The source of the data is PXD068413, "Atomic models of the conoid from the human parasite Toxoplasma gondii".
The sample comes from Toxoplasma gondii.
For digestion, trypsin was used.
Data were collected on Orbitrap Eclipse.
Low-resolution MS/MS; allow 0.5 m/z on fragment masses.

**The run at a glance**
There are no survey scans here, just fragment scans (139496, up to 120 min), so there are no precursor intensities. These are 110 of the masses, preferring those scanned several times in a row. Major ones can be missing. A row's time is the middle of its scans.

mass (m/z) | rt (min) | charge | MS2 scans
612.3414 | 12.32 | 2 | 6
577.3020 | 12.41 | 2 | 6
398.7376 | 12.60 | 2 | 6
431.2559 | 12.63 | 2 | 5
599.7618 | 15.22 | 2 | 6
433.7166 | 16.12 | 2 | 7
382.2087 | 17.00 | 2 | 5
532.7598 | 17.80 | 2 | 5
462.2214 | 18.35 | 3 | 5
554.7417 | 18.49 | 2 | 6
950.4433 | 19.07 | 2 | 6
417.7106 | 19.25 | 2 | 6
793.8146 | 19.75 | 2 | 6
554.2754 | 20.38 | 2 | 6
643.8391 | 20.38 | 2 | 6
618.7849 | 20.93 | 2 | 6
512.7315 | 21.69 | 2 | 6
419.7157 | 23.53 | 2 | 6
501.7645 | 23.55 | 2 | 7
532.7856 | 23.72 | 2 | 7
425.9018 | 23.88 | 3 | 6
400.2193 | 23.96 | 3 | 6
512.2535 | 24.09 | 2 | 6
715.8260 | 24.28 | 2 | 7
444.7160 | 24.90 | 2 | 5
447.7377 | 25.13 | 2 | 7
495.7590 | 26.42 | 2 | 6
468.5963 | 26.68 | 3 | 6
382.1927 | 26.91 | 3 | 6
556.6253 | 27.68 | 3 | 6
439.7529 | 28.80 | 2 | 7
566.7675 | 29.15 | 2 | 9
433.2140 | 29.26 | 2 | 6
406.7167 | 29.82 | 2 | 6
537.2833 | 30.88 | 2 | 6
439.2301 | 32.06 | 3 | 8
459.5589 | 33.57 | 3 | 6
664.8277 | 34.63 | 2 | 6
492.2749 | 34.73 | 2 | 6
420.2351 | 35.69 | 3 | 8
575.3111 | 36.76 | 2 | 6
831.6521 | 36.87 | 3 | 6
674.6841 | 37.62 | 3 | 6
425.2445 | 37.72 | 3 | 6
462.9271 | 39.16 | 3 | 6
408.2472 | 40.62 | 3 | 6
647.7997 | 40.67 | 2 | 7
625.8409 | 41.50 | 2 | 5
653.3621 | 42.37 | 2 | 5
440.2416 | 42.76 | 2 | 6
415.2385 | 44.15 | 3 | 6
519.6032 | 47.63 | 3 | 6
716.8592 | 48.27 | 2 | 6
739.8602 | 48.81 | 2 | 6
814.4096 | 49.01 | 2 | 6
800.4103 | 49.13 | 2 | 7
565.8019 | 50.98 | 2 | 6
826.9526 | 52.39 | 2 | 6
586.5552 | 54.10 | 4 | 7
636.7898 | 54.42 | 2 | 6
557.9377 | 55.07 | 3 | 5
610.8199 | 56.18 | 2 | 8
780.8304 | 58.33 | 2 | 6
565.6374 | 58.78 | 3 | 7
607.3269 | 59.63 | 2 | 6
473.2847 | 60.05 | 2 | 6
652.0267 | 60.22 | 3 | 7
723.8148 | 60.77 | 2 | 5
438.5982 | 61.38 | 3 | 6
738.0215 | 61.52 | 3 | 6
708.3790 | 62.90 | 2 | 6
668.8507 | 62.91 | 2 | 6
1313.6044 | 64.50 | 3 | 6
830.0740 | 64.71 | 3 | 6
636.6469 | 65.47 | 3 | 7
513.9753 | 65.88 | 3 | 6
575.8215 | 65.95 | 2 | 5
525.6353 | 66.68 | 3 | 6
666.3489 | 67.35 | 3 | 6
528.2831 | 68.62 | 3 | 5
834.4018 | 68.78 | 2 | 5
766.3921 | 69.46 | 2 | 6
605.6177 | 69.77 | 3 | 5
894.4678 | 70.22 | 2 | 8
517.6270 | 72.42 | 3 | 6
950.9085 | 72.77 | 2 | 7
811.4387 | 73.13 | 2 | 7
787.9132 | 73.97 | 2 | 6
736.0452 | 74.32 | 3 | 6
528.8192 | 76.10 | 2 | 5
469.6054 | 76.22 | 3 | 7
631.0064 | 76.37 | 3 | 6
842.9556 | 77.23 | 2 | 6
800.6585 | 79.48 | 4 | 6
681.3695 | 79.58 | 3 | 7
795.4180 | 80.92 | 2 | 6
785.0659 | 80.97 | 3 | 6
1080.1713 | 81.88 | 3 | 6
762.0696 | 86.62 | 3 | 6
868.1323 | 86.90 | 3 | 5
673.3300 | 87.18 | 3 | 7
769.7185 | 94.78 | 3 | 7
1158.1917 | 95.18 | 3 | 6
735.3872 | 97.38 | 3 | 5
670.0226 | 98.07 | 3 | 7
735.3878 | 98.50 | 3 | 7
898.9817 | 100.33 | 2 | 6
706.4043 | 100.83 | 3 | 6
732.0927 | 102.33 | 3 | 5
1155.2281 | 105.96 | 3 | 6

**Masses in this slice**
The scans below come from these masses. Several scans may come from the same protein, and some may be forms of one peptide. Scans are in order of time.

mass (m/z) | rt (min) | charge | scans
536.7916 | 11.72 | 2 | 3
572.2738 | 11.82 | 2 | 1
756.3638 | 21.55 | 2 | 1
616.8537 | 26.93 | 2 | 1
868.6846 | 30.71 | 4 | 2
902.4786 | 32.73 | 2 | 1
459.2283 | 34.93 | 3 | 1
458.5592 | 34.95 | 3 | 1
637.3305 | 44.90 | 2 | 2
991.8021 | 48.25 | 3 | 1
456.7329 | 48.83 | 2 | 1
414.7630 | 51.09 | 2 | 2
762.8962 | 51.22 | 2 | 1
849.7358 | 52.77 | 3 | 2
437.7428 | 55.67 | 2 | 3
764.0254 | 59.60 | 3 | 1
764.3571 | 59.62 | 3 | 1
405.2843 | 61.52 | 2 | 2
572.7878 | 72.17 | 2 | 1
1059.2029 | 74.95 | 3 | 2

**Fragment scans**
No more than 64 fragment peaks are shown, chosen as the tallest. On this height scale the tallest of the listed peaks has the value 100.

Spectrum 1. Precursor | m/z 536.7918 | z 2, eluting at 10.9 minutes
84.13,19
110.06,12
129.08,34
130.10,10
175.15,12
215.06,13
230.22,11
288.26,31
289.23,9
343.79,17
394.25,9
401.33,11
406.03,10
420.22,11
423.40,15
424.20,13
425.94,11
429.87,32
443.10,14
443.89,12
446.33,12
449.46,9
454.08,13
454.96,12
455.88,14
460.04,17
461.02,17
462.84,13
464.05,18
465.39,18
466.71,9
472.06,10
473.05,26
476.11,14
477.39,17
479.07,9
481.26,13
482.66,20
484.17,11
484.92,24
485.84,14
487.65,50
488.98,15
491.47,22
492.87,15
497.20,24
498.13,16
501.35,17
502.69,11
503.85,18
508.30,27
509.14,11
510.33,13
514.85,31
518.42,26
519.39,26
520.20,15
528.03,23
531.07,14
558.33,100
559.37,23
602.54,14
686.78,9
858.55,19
Assignments: 175.15 y1 | 558.33 y5 | 343.79 y6(2+) | 394.25 y7(2+) | 858.55 y8 | 429.87 y8(2+) | 487.65 y9(2+) | 215.06 b2 | 497.20 b5-H2O | 528.03 prec-H2O(2+) | 559.37 y5 isotope
Candidates:
1. VDATKPQASR, probability 0.95
Source protein: Putative rRNA methyltransferase (TGME49_207990, S8GUX4)

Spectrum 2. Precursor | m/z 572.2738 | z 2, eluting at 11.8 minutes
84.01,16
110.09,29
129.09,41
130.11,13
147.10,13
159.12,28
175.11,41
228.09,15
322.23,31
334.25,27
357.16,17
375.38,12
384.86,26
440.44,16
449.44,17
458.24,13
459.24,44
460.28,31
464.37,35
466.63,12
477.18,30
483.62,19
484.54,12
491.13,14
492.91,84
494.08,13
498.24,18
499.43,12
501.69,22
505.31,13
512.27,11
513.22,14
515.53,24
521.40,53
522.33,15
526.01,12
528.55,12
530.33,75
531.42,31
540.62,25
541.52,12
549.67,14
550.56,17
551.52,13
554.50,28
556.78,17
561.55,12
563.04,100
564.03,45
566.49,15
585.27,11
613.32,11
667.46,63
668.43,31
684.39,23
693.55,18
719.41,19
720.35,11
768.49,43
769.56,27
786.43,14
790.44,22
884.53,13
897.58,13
Assignments: 175.11 y1 | 322.23 y2 | 459.24 y3 | 530.33 y4 | 667.46 y5 | 334.25 y5(2+) | 768.49 y6 | 384.86 y6(2+) | 897.58 y7 | 449.44 y7(2+) | 492.91 y8(2+) | 521.40 y9(2+) | 159.12 b2 | 613.32 b6 | 684.39 b7 | 228.09 b3-H2O | 357.16 b4-H2O | 458.24 b5-H2O | 585.27 a6 | 512.27 y4-H2O or y9-H2O(2+) | 563.04 prec-H2O(2+) | 110.09 immonium H | 531.42 y4 isotope | 668.43 y5 isotope | 769.56 y6 isotope
Candidates:
1. TGSETHAHFR picked at isotope +1, probability 0.99
Source protein: Elongation of fatty acids protein (TGME49_253880, S8FDK9)

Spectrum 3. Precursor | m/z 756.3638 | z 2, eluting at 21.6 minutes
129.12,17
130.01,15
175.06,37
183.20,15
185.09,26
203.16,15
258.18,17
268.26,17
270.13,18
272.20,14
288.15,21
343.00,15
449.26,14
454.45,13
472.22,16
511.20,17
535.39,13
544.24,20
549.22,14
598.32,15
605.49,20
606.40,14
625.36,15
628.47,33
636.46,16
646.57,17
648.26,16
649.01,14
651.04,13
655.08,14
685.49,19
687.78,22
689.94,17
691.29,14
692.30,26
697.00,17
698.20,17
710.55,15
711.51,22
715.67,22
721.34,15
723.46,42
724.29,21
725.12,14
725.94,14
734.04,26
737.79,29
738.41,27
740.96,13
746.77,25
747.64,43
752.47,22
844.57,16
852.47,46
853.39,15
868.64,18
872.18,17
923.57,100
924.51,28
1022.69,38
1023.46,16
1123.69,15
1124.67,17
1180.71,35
Assignments: 636.46 y6 | 723.46 y7 | 852.47 y8 | 923.57 y9 | 1022.69 y10 | 1123.69 y11 | 1180.71 y12 | 203.16 b2 | 472.22 b5-H2O | 175.06 y1 or a2 | 747.64 prec-H2O(2+) | 724.29 y7 isotope | 853.39 y8 isotope | 924.51 y9 isotope
Candidates:
1. TTEGTVAESSSSLSR, probability 0.99
Source protein: Phosphoglycerate mutase family protein (TGME49_258540, S8F122)

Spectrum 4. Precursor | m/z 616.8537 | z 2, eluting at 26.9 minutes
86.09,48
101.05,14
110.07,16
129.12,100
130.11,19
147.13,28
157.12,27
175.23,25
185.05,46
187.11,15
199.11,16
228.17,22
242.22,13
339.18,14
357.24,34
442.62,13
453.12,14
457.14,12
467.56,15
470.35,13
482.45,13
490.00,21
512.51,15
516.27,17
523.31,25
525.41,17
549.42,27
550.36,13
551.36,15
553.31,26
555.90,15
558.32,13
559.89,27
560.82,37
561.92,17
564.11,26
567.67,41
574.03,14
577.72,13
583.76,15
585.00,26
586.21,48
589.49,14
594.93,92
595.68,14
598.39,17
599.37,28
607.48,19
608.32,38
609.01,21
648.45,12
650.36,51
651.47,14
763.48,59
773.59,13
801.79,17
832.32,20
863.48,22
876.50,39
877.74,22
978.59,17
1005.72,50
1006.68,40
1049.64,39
Assignments: 175.23 y1 | 549.42 y5 | 650.36 y6 | 763.48 y7 | 876.50 y8 | 1005.72 y9 | 567.67 y10(2+) | 228.17 b2 | 357.24 b3 | 470.35 b4 | 157.12 y1-H2O | 339.18 b3-H2O | 608.32 prec-H2O(2+) | 86.09 immonium L/I | 550.36 y5 isotope | 651.47 y6 isotope | 1006.68 y9 isotope
Candidates:
1. VKEIITPGGYR, probability 0.99
Source protein: Malic enzyme (TGME49_286440, A0A125YY60)

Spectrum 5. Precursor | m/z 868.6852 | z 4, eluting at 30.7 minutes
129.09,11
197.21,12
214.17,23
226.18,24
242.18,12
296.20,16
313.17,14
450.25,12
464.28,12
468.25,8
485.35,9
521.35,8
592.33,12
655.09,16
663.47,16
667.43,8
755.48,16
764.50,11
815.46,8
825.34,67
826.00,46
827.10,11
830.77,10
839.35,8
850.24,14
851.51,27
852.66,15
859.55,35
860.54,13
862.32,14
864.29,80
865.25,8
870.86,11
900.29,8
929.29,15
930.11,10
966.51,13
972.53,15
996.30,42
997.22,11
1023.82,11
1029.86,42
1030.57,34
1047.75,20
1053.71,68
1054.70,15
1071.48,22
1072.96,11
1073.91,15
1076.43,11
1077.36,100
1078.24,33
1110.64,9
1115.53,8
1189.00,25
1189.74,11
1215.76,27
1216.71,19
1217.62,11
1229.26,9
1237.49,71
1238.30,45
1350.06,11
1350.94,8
Assignments: 464.28 y4 | 592.33 y5 | 663.47 y6 | 764.50 y7 | 851.51 y8 | 966.51 y9 | 1053.71 y10 | 1110.64 y11 | 655.09 y13(2+) | 1076.43 y22(2+) | 1189.00 y24(2+) | 1237.49 y25(2+) | 825.34 y25(3+) | 1350.06 y27(2+) | 900.29 y27(3+) | 972.53 y29(3+) | 1029.86 y31(3+) | 242.18 b2 | 313.17 b3 | 485.35 b5 | 826.00 y17-H2O(2+) | 296.20 b3-NH3 | 468.25 b5-NH3 | 667.43 b7-H2O | 755.48 b8-NH3 | 214.17 a2 | 996.30 y30(3+) or y20-H2O(2+) | 852.66 y8 isotope | 1054.70 y10 isotope
Candidates:
1. QLAATAESPKPPQAASRPATTSPTGSDSTAQSTTR picked at isotope +2, probability 0.90
2. QLAATAESPKPPQ[Deamidated]AASRPATTSPTGSDSTAQSTTR picked at isotope +1, probability 0.05
Deamidation and a 13C precursor both add about 1 Da.
Source protein: Elongation of fatty acids protein (TGME49_253880, S8FDK9)

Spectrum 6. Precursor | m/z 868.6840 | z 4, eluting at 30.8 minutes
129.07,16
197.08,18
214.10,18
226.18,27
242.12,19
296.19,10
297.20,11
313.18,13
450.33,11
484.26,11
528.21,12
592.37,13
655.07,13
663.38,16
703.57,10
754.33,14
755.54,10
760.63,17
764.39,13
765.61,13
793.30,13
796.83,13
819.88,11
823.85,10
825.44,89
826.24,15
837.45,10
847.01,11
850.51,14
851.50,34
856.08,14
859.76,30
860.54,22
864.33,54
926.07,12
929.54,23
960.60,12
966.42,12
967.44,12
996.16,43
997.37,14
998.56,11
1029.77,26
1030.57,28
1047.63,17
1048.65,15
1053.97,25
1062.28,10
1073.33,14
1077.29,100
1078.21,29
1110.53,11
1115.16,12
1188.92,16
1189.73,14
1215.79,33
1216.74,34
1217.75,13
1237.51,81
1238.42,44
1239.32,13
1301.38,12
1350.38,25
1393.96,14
Assignments: 592.37 y5 | 663.38 y6 | 764.39 y7 | 851.50 y8 | 966.42 y9 | 1110.53 y11 | 655.07 y13(2+) | 793.30 y24(3+) | 1237.51 y25(2+) | 825.44 y25(3+) | 1350.38 y27(2+) | 1393.96 y28(2+) | 1077.29 y33(3+) | 1115.16 y34(3+) | 242.12 b2 | 313.18 b3 | 296.19 b3-NH3 | 1029.77 b21-H2O(2+) | 1073.33 b22-H2O(2+) | 214.10 a2 | 754.33 b8-H2O or b23(3+) | 996.16 y30(3+) or y20-H2O(2+) | 864.33 prec-H2O(4+)
Candidates:
1. QLAATAESPKPPQ[Deamidated]AASRPATTSPTGSDSTAQSTTR picked at isotope +1, probability 0.50
2. QLAATAESPKPPQAASRPATTSPTGSDSTAQSTTR picked at isotope +2, probability 0.40
Deamidation and a 13C precursor both add about 1 Da.
Source protein: Elongation of fatty acids protein (TGME49_253880, S8FDK9)

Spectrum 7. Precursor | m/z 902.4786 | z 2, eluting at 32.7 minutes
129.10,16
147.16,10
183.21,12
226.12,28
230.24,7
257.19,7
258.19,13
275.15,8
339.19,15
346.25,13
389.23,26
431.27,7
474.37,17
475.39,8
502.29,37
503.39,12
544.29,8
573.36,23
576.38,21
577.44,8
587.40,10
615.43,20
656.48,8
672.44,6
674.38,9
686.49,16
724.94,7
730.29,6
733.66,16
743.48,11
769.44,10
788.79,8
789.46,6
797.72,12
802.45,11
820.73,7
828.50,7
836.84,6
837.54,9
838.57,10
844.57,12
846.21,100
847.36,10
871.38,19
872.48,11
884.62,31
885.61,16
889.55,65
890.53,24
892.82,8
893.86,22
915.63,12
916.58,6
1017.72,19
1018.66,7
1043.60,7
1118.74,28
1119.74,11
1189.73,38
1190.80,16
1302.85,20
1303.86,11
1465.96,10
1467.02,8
Assignments: 147.16 y1 | 275.15 y2 | 346.25 y3 | 576.38 y5 | 889.55 y8 | 1017.72 y9 | 1118.74 y10 | 1189.73 y11 | 1302.85 y12 | 1465.96 y13 | 733.66 y13(2+) | 797.72 y14(2+) | 846.21 y15(2+) | 339.19 b3 | 502.29 b4 | 615.43 b5 | 686.49 b6 | 915.63 b8 | 257.19 y2-H2O | 258.19 y2-NH3 | 674.38 y6-NH3 | 769.44 b7-H2O | 183.21 a2 | 474.37 a4 | 587.40 a5 | 893.86 prec-H2O(2+) | 503.39 b4 isotope | 577.44 y5 isotope | 890.53 y8 isotope | 916.58 b8 isotope | 1018.66 y9 isotope | 1119.74 y10 isotope | 1190.80 y11 isotope | 1303.86 y12 isotope | 1467.02 y13 isotope
Candidates:
1. IPQYLATKPTDTEAQK, probability 0.99
Source protein: Malic enzyme (TGME49_286440, A0A125YY60)

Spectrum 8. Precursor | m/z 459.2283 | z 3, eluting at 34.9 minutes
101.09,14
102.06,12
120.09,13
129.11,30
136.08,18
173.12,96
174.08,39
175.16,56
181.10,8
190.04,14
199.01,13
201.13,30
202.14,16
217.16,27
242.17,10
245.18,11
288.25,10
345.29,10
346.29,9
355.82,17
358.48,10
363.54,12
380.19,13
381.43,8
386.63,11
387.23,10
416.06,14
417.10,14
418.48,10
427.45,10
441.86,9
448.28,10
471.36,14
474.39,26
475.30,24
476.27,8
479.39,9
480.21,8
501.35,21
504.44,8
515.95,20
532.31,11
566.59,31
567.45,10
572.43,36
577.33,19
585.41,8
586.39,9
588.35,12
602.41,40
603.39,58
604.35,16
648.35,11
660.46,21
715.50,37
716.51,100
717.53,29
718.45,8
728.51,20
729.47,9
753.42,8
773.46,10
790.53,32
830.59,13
Assignments: 175.16 y1 | 532.31 y4 | 660.46 y5 | 773.46 y6 | 830.59 y7 | 416.06 y7(2+) | 515.95 y9(2+) | 566.59 y10(2+) | 245.18 b2 | 603.39 b6 | 716.51 b7 | 217.16 a2 | 604.35 b6 isotope | 717.53 b7 isotope
Candidates:
1. DETAEGIKDLER, probability 0.99
Source protein: Putative syntaxin 6 (TGRH88_057140, A0A7J6JSJ9)

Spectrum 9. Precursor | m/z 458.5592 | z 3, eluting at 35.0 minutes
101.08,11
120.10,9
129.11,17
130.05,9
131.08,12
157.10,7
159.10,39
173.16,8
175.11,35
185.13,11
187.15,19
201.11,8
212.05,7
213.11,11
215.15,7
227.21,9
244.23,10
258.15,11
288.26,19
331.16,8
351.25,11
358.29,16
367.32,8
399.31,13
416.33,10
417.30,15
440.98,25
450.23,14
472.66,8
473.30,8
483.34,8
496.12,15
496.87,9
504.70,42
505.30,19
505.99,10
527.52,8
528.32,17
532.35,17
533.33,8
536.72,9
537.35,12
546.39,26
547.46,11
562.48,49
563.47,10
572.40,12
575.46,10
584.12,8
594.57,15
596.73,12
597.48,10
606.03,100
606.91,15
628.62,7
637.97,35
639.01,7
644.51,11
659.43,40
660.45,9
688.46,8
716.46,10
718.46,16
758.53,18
Assignments: no ion series assigned
Candidates: no reliable match

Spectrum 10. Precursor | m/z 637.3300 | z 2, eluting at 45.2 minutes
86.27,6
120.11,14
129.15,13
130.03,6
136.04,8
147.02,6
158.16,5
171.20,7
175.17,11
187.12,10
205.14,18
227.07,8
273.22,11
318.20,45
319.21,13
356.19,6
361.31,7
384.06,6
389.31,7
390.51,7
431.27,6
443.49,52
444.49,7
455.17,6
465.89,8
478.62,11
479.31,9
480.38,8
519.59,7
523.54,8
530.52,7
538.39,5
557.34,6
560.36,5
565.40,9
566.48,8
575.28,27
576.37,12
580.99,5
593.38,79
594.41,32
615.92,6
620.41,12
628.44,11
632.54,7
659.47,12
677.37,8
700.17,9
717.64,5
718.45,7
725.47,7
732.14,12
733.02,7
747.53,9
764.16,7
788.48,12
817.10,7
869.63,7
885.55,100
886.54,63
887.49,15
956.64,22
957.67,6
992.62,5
Assignments: 175.17 y1 | 431.27 y3 | 530.52 y4 | 659.47 y5 | 788.48 y6 | 885.55 y7 | 443.49 y7(2+) | 956.64 y8 | 205.14 b2 | 318.20 b3 | 389.31 b4 | 158.16 y1-NH3 | 187.12 b2-H2O | 361.31 a4 | 628.44 prec-H2O(2+) | 86.27 immonium L/I | 886.54 y7 isotope | 957.67 y8 isotope
Candidates:
1. FGLAPEEVQQR, probability 0.99
Source protein: Putative syntaxin 6 (TGRH88_057140, A0A7J6JSJ9)

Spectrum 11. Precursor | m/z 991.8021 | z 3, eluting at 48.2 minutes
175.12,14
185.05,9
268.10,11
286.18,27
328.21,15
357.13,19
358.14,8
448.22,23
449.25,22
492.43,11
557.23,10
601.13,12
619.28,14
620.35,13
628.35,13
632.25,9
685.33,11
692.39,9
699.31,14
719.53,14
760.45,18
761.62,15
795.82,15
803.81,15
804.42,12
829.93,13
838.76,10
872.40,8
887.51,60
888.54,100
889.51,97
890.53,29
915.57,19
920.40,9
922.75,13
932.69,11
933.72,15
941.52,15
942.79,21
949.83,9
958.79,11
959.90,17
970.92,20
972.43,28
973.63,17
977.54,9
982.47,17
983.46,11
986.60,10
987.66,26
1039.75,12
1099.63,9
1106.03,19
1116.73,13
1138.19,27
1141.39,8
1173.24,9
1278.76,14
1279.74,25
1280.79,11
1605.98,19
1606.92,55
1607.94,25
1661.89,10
Assignments: 175.12 y1 | 449.25 y3 | 760.45 y6 | 889.51 y7 | 959.90 y16(2+) | 1039.75 y17(2+) | 1173.24 y20(2+) | 286.18 b3 | 357.13 b4 | 557.23 b6 | 628.35 b7 | 699.31 b8 | 942.79 b18(2+) | 872.40 y7-NH3 | 268.10 b3-H2O | 933.72 b18-H2O(2+) | 890.53 y7 isotope
Candidates:
1. TPSAAEAAPVC[Carbamidomethyl]KEPQQM[Oxidation]ALSEPTIC[Carbamidomethyl]NR picked at isotope +1, probability 0.40
2. TPSAAEAAPVC[Carbamidomethyl]KEPQQM[Oxidation]ALSEPTIC[Carbamidomethyl]N[Deamidated]R, probability 0.20
3. TPSAAEAAPVC[Carbamidomethyl]KEPQ[Deamidated]QM[Oxidation]ALSEPTIC[Carbamidomethyl]NR, probability 0.15
4. TPSAAEAAPVC[Carbamidomethyl]KEPQQ[Deamidated]M[Oxidation]ALSEPTIC[Carbamidomethyl]NR, probability 0.15
Deamidation and a 13C precursor both add about 1 Da.
Source protein: Elongation of fatty acids protein (TGME49_253880, S8FDK9)

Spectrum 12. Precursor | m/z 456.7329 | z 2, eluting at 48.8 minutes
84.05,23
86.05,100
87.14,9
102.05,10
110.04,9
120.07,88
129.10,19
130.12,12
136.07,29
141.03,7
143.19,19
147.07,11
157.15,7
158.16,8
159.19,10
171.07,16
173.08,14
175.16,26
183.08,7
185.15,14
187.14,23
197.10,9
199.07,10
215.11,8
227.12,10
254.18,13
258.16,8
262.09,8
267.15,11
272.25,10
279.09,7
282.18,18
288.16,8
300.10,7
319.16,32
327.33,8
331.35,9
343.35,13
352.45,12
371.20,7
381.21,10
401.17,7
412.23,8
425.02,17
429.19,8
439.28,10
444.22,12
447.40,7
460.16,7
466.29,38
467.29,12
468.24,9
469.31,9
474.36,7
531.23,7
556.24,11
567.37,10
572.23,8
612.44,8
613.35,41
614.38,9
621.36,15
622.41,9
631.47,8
Assignments: 175.16 y1 | 262.09 y2 | 319.16 y3 | 466.29 y4 | 613.35 y5 | 187.14 b2 | 300.10 b3 | 447.40 b4 | 157.15 y1-H2O | 158.16 y1-NH3 | 282.18 b3-H2O | 102.05 a1 | 159.19 a2 | 272.25 a3 | 86.05 immonium L/I | 120.07 immonium F | 467.29 y4 isotope | 614.38 y5 isotope
Candidates:
1. EGIFFGSR, probability 0.99
Source protein: Putative rRNA methyltransferase (TGME49_207990, S8GUX4)

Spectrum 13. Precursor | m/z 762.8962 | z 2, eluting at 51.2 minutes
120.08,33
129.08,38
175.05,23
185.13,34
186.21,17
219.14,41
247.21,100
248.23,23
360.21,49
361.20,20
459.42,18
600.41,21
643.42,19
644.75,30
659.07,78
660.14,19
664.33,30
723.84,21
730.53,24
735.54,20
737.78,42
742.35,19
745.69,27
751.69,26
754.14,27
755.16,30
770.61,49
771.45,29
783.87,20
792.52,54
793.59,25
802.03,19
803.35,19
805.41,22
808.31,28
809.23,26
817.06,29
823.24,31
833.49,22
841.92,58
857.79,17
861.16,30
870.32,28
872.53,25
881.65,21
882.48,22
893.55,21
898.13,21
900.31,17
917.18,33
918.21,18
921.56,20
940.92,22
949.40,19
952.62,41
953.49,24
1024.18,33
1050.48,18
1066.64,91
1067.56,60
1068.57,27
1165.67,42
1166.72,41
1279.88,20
Assignments: 175.05 y1 | 664.33 y6 | 735.54 y7 | 792.52 y8 | 952.62 y9 | 1066.64 y10 | 1165.67 y11 | 247.21 b2 | 360.21 b3 | 459.42 b4 | 219.14 a2 | 754.14 prec-H2O(2+) | 120.08 immonium F | 793.59 y8 isotope | 953.49 y9 isotope | 1067.56 y10 isotope
Candidates:
1. VFLVNC[Carbamidomethyl]GATTTVSR, probability 0.99
Source protein: Phosphoglycerate mutase family protein (TGME49_258540, S8F122)

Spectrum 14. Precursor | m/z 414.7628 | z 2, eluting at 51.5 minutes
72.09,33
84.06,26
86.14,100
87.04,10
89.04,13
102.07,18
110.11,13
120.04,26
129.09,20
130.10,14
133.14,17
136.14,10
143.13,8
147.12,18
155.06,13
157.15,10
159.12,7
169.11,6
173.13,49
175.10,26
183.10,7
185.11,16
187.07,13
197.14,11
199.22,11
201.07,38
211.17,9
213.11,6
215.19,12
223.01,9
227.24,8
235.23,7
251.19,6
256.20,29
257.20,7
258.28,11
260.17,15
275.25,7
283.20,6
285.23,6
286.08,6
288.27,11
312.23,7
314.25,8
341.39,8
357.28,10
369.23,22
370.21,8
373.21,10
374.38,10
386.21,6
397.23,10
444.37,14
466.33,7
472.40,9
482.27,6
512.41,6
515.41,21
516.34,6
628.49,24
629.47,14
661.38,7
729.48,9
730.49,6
Assignments: 147.12 y1 | 260.17 y2 | 373.21 y3 | 444.37 y4 | 515.41 y5 | 258.28 y5(2+) | 628.49 y6 | 201.07 b2 | 314.25 b3 | 129.09 y1-H2O | 183.10 b2-H2O | 173.13 a2 | 357.28 a4 | 86.14 immonium L/I | 516.34 y5 isotope
Candidates:
1. AELAALLK, probability 0.90
Source protein: Putative rRNA methyltransferase (TGME49_207990, S8GUX4)

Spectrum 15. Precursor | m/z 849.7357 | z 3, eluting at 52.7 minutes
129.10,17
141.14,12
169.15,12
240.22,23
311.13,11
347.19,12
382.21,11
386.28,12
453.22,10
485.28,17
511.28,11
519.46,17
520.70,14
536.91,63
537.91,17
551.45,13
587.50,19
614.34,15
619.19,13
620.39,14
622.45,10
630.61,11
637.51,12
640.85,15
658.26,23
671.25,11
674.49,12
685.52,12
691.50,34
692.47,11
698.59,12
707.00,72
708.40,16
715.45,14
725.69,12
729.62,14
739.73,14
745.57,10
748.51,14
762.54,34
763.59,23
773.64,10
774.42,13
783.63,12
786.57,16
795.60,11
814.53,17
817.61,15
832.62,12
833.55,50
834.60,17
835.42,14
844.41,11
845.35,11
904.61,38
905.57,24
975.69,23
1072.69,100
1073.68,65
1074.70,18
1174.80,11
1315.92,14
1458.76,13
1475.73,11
Assignments: 347.19 y3 | 519.46 y5 | 620.39 y6 | 691.50 y7 | 762.54 y8 | 833.55 y9 | 904.61 y10 | 975.69 y11 | 1072.69 y12 | 536.91 y12(2+) | 587.50 y13(2+) | 386.28 b3 | 485.28 b4 | 1475.73 b12 | 674.49 y7-NH3 | 240.22 b2-H2O | 774.42 b6-H2O | 1458.76 b12-NH3 | 729.62 b12-H2O(2+) | 692.47 y7 isotope | 834.60 y9 isotope | 905.57 y10 isotope | 1073.68 y12 isotope
Candidates:
1. EKQVFC[Carbamidomethyl]YTC[Carbamidomethyl]SATPAAAAATTAAEK, probability 0.99
Source protein: SAG-related sequence SRS11 (SRS11, A0A125YPJ9)

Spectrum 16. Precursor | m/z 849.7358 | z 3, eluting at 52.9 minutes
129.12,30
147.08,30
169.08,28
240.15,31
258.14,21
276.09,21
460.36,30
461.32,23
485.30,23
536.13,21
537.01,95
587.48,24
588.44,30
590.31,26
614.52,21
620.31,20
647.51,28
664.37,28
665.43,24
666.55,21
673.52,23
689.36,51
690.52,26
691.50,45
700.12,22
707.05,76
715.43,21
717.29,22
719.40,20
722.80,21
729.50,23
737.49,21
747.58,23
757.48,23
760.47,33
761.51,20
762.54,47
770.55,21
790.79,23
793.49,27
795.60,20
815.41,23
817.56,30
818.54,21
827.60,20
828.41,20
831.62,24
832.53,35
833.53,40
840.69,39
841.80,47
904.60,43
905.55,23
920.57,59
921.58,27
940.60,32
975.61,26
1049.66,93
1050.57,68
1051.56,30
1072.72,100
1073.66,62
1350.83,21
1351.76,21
Same precursor as scan 15 and at about the same time. Shared peaks include that scan's y7, y8, y9, y10, y11, y12, y12(2+) and y13(2+).
Assignments: 147.08 y1 | 620.31 y6 | 691.50 y7 | 762.54 y8 | 833.53 y9 | 904.60 y10 | 975.61 y11 | 1072.72 y12 | 537.01 y12(2+) | 587.48 y13(2+) | 485.30 b4 | 673.52 y7-H2O | 737.49 y16-H2O(2+) | 729.50 b12-H2O(2+) | 905.55 y10 isotope | 1073.66 y12 isotope
Candidates:
1. EKQVFC[Carbamidomethyl]YTC[Carbamidomethyl]SATPAAAAATTAAEK, probability 0.99
Source protein: SAG-related sequence SRS11 (SRS11, A0A125YPJ9)

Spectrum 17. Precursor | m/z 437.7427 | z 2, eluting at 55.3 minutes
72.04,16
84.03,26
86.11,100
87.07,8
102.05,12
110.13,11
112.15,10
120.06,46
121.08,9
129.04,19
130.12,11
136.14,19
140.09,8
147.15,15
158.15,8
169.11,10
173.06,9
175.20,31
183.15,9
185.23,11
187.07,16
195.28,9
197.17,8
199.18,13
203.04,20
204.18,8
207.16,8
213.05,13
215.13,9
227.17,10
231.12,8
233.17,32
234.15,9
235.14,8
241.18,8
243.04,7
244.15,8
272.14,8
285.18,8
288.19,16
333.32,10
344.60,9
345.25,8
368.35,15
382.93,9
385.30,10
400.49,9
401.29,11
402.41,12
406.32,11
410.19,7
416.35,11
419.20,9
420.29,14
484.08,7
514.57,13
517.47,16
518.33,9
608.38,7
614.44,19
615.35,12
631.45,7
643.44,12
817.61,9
Assignments: no ion series assigned
Candidates: no reliable match

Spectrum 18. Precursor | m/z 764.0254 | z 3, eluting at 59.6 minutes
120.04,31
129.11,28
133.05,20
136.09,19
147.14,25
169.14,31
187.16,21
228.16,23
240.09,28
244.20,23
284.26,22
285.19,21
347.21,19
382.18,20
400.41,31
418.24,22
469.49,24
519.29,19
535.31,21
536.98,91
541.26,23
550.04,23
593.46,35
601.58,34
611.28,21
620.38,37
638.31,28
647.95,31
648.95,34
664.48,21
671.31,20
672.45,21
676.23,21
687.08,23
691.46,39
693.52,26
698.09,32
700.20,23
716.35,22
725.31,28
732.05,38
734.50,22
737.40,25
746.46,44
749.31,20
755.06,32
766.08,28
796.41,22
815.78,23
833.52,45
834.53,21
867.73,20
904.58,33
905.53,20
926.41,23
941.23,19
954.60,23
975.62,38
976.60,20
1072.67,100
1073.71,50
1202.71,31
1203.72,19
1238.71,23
Against scan 15, this peptide measures about 257.13 Da lighter. Shared peaks include that scan's y3, y5, y6, y7, y9, y10, y11 and y12(2+). Shifted by that mass: that scan's b4 to 228.16 (b2 here).
Assignments: 147.14 y1 | 347.21 y3 | 418.24 y4 | 519.29 y5 | 620.38 y6 | 691.46 y7 | 833.52 y9 | 904.58 y10 | 975.62 y11 | 536.98 y12(2+) | 746.46 y16(2+) | 228.16 b2 | 535.31 b4 | 129.11 y1-H2O | 737.40 y16-H2O(2+) | 1072.67 y12 or b21(2+) | 120.04 immonium F | 136.09 immonium Y | 834.53 y9 isotope | 905.53 y10 isotope | 976.60 y11 isotope
Candidates:
1. QVFC[Carbamidomethyl]YTC[Carbamidomethyl]SATPAAAAATTAAEK, probability 0.90
Source protein: SAG-related sequence SRS11 (SRS11, A0A125YPJ9)

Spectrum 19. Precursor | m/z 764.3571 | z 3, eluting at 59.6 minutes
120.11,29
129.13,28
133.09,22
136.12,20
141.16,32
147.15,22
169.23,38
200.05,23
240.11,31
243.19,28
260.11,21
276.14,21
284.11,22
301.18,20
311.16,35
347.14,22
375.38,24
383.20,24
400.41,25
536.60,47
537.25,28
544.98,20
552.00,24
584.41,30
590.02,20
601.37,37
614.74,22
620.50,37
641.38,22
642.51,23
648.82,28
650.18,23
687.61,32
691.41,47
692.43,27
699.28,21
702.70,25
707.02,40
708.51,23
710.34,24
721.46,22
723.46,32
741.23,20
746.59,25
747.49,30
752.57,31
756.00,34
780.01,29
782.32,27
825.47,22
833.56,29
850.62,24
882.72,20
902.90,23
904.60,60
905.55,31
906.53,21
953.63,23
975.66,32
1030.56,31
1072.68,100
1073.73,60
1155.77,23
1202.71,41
Assignments: 147.15 y1 | 276.14 y2 | 620.50 y6 | 691.41 y7 | 833.56 y9 | 904.60 y10 | 975.66 y11 | 537.25 y12(2+) | 746.59 y16(2+) | 375.38 b3 | 129.13 y1-H2O | 756.00 b14-H2O(2+) | 400.41 y4-H2O or b6(2+) | 1072.68 y12 or b21(2+) | 120.11 immonium F | 136.12 immonium Y | 692.43 y7 isotope | 905.55 y10 isotope
Candidates:
1. QVFC[Carbamidomethyl]YTC[Carbamidomethyl]SATPAAAAATTAAEK picked at isotope +1, probability 0.99
Source protein: SAG-related sequence SRS11 (SRS11, A0A125YPJ9)

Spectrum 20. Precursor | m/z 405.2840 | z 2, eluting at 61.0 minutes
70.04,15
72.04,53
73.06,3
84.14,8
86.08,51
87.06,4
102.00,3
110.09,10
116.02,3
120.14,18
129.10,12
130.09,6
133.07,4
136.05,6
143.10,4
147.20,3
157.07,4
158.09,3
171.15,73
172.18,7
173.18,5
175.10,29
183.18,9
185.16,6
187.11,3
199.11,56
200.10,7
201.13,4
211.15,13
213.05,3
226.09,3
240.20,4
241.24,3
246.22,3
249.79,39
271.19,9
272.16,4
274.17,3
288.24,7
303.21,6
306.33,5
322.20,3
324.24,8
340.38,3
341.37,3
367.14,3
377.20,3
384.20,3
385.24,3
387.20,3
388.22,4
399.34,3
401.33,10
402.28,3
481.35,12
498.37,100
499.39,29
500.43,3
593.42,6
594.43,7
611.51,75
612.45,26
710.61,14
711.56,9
Assignments: 175.10 y1 | 288.24 y2 | 401.33 y3 | 498.37 y4 | 249.79 y4(2+) | 611.51 y5 | 710.61 y6 | 199.11 b2 | 271.19 y2-NH3 | 481.35 y4-NH3 | 593.42 y5-H2O | 594.43 y5-NH3 | 171.15 a2 | 70.04 immonium P | 86.08 immonium L/I | 402.28 y3 isotope | 499.39 y4 isotope | 612.45 y5 isotope | 711.56 y6 isotope
Candidates:
1. VVLPLIR, probability 0.99
Source protein: Phosphoglycerate mutase family protein (TGME49_258540, S8F122)

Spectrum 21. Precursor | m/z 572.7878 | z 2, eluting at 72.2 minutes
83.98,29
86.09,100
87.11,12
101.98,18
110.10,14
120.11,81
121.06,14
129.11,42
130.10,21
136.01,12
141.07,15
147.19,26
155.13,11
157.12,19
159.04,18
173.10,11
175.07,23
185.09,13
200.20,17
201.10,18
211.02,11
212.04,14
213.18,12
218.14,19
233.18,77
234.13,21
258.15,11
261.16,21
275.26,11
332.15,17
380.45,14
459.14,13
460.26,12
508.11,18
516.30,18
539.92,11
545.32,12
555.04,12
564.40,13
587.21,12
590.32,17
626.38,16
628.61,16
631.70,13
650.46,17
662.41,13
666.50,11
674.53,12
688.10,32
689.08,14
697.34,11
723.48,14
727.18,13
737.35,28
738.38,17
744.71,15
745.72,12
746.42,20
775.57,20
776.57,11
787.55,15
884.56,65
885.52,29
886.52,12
Assignments: 147.19 y1 | 275.26 y2 | 332.15 y3 | 590.32 y5 | 737.35 y6 | 884.56 y7 | 261.16 b2 | 129.11 y1-H2O | 258.15 y2-NH3 | 233.18 a2 | 86.09 immonium L/I | 738.38 y6 isotope | 885.52 y7 isotope
Candidates:
1. FLFFEEGQK, probability 0.99
Source protein: Phosphoglycerate mutase family protein (TGME49_258540, S8F122)

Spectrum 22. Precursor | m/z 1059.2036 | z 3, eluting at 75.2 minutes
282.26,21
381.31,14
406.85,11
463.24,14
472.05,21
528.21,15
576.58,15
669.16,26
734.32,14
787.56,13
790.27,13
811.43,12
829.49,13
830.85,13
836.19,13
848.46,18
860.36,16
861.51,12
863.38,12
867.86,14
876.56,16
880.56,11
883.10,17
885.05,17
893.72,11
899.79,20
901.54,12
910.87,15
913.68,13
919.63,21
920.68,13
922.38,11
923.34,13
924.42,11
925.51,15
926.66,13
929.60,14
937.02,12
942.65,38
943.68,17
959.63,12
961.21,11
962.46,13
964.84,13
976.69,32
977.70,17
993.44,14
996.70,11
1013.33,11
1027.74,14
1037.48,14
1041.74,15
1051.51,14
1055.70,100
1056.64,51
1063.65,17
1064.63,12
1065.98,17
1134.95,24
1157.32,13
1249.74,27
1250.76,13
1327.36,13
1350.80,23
Assignments: no ion series assigned
Candidates: no confident match

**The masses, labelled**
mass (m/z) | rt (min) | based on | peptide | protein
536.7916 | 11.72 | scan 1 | VDATKPQASR | Putative rRNA methyltransferase (S8GUX4)
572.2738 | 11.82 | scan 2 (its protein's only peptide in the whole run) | TGSETHAHFR picked at isotope +1 | Elongation of fatty acids protein (S8FDK9) (rests on one peptide)
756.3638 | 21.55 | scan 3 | TTEGTVAESSSSLSR | Phosphoglycerate mutase family protein (S8F122)
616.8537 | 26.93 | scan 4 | VKEIITPGGYR | Malic enzyme (A0A125YY60)
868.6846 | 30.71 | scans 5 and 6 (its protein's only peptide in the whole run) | QLAATAESPKPPQAASRPATTSPTGSDSTAQSTTR picked at isotope +2 | Elongation of fatty acids protein (S8FDK9) (rests on one peptide)
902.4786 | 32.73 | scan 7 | IPQYLATKPTDTEAQK | Malic enzyme (A0A125YY60)
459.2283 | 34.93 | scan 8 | DETAEGIKDLER | Putative syntaxin 6 (A0A7J6JSJ9)
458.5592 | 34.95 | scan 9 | unassigned | -
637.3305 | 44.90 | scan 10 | FGLAPEEVQQR | Putative syntaxin 6 (A0A7J6JSJ9)
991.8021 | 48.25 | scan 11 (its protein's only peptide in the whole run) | TPSAAEAAPVC[Carbamidomethyl]KEPQQM[Oxidation]ALSEPTIC[Carbamidomethyl]NR picked at isotope +1 (uncertain) | Elongation of fatty acids protein (S8FDK9) (rests on one peptide)
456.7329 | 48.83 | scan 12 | EGIFFGSR | Putative rRNA methyltransferase (S8GUX4)
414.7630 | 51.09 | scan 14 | AELAALLK | Putative rRNA methyltransferase (S8GUX4)
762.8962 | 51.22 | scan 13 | VFLVNC[Carbamidomethyl]GATTTVSR | Phosphoglycerate mutase family protein (S8F122)
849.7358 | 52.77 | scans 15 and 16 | EKQVFC[Carbamidomethyl]YTC[Carbamidomethyl]SATPAAAAATTAAEK | SRS11
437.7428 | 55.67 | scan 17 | unassigned | -
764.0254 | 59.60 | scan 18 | QVFC[Carbamidomethyl]YTC[Carbamidomethyl]SATPAAAAATTAAEK | SRS11
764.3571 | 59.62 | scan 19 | QVFC[Carbamidomethyl]YTC[Carbamidomethyl]SATPAAAAATTAAEK picked at isotope +1 | SRS11
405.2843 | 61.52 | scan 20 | VVLPLIR | Phosphoglycerate mutase family protein (S8F122)
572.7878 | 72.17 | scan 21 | FLFFEEGQK | Phosphoglycerate mutase family protein (S8F122)
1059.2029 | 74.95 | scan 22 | unassigned | -

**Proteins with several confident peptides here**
- Scans 1, 12 and 14: 3 peptides of Putative rRNA methyltransferase (TGME49_207990, S8GUX4). These scans cover residues 184-193, 275-282 and 370-377 of its 981 residues.
- Scans 2, 5, 6 and 11: 3 peptides of Elongation of fatty acids protein (TGME49_253880, S8FDK9). These scans cover residues 364-390, 484-493 and 519-553 of its 727 residues.
- Scans 3, 13, 20 and 21: 4 peptides of Phosphoglycerate mutase family protein (TGME49_258540, S8F122). These scans cover residues 504-517, 1176-1184, 1735-1741 and 2413-2427 of its 2620 residues.
- Scans 4 and 7: 2 peptides of Malic enzyme (TGME49_286440, A0A125YY60). These scans cover residues 249-275 of its 370 residues.
- Scans 8 and 10: 2 peptides of Putative syntaxin 6 (TGRH88_057140, A0A7J6JSJ9). These scans cover residues 21-32 and 83-93 of its 237 residues.
- Scans 15, 16, 18 and 19: 2 peptides of SAG-related sequence SRS11 (SRS11, A0A125YPJ9). These scans cover residues 126-149 of its 190 residues.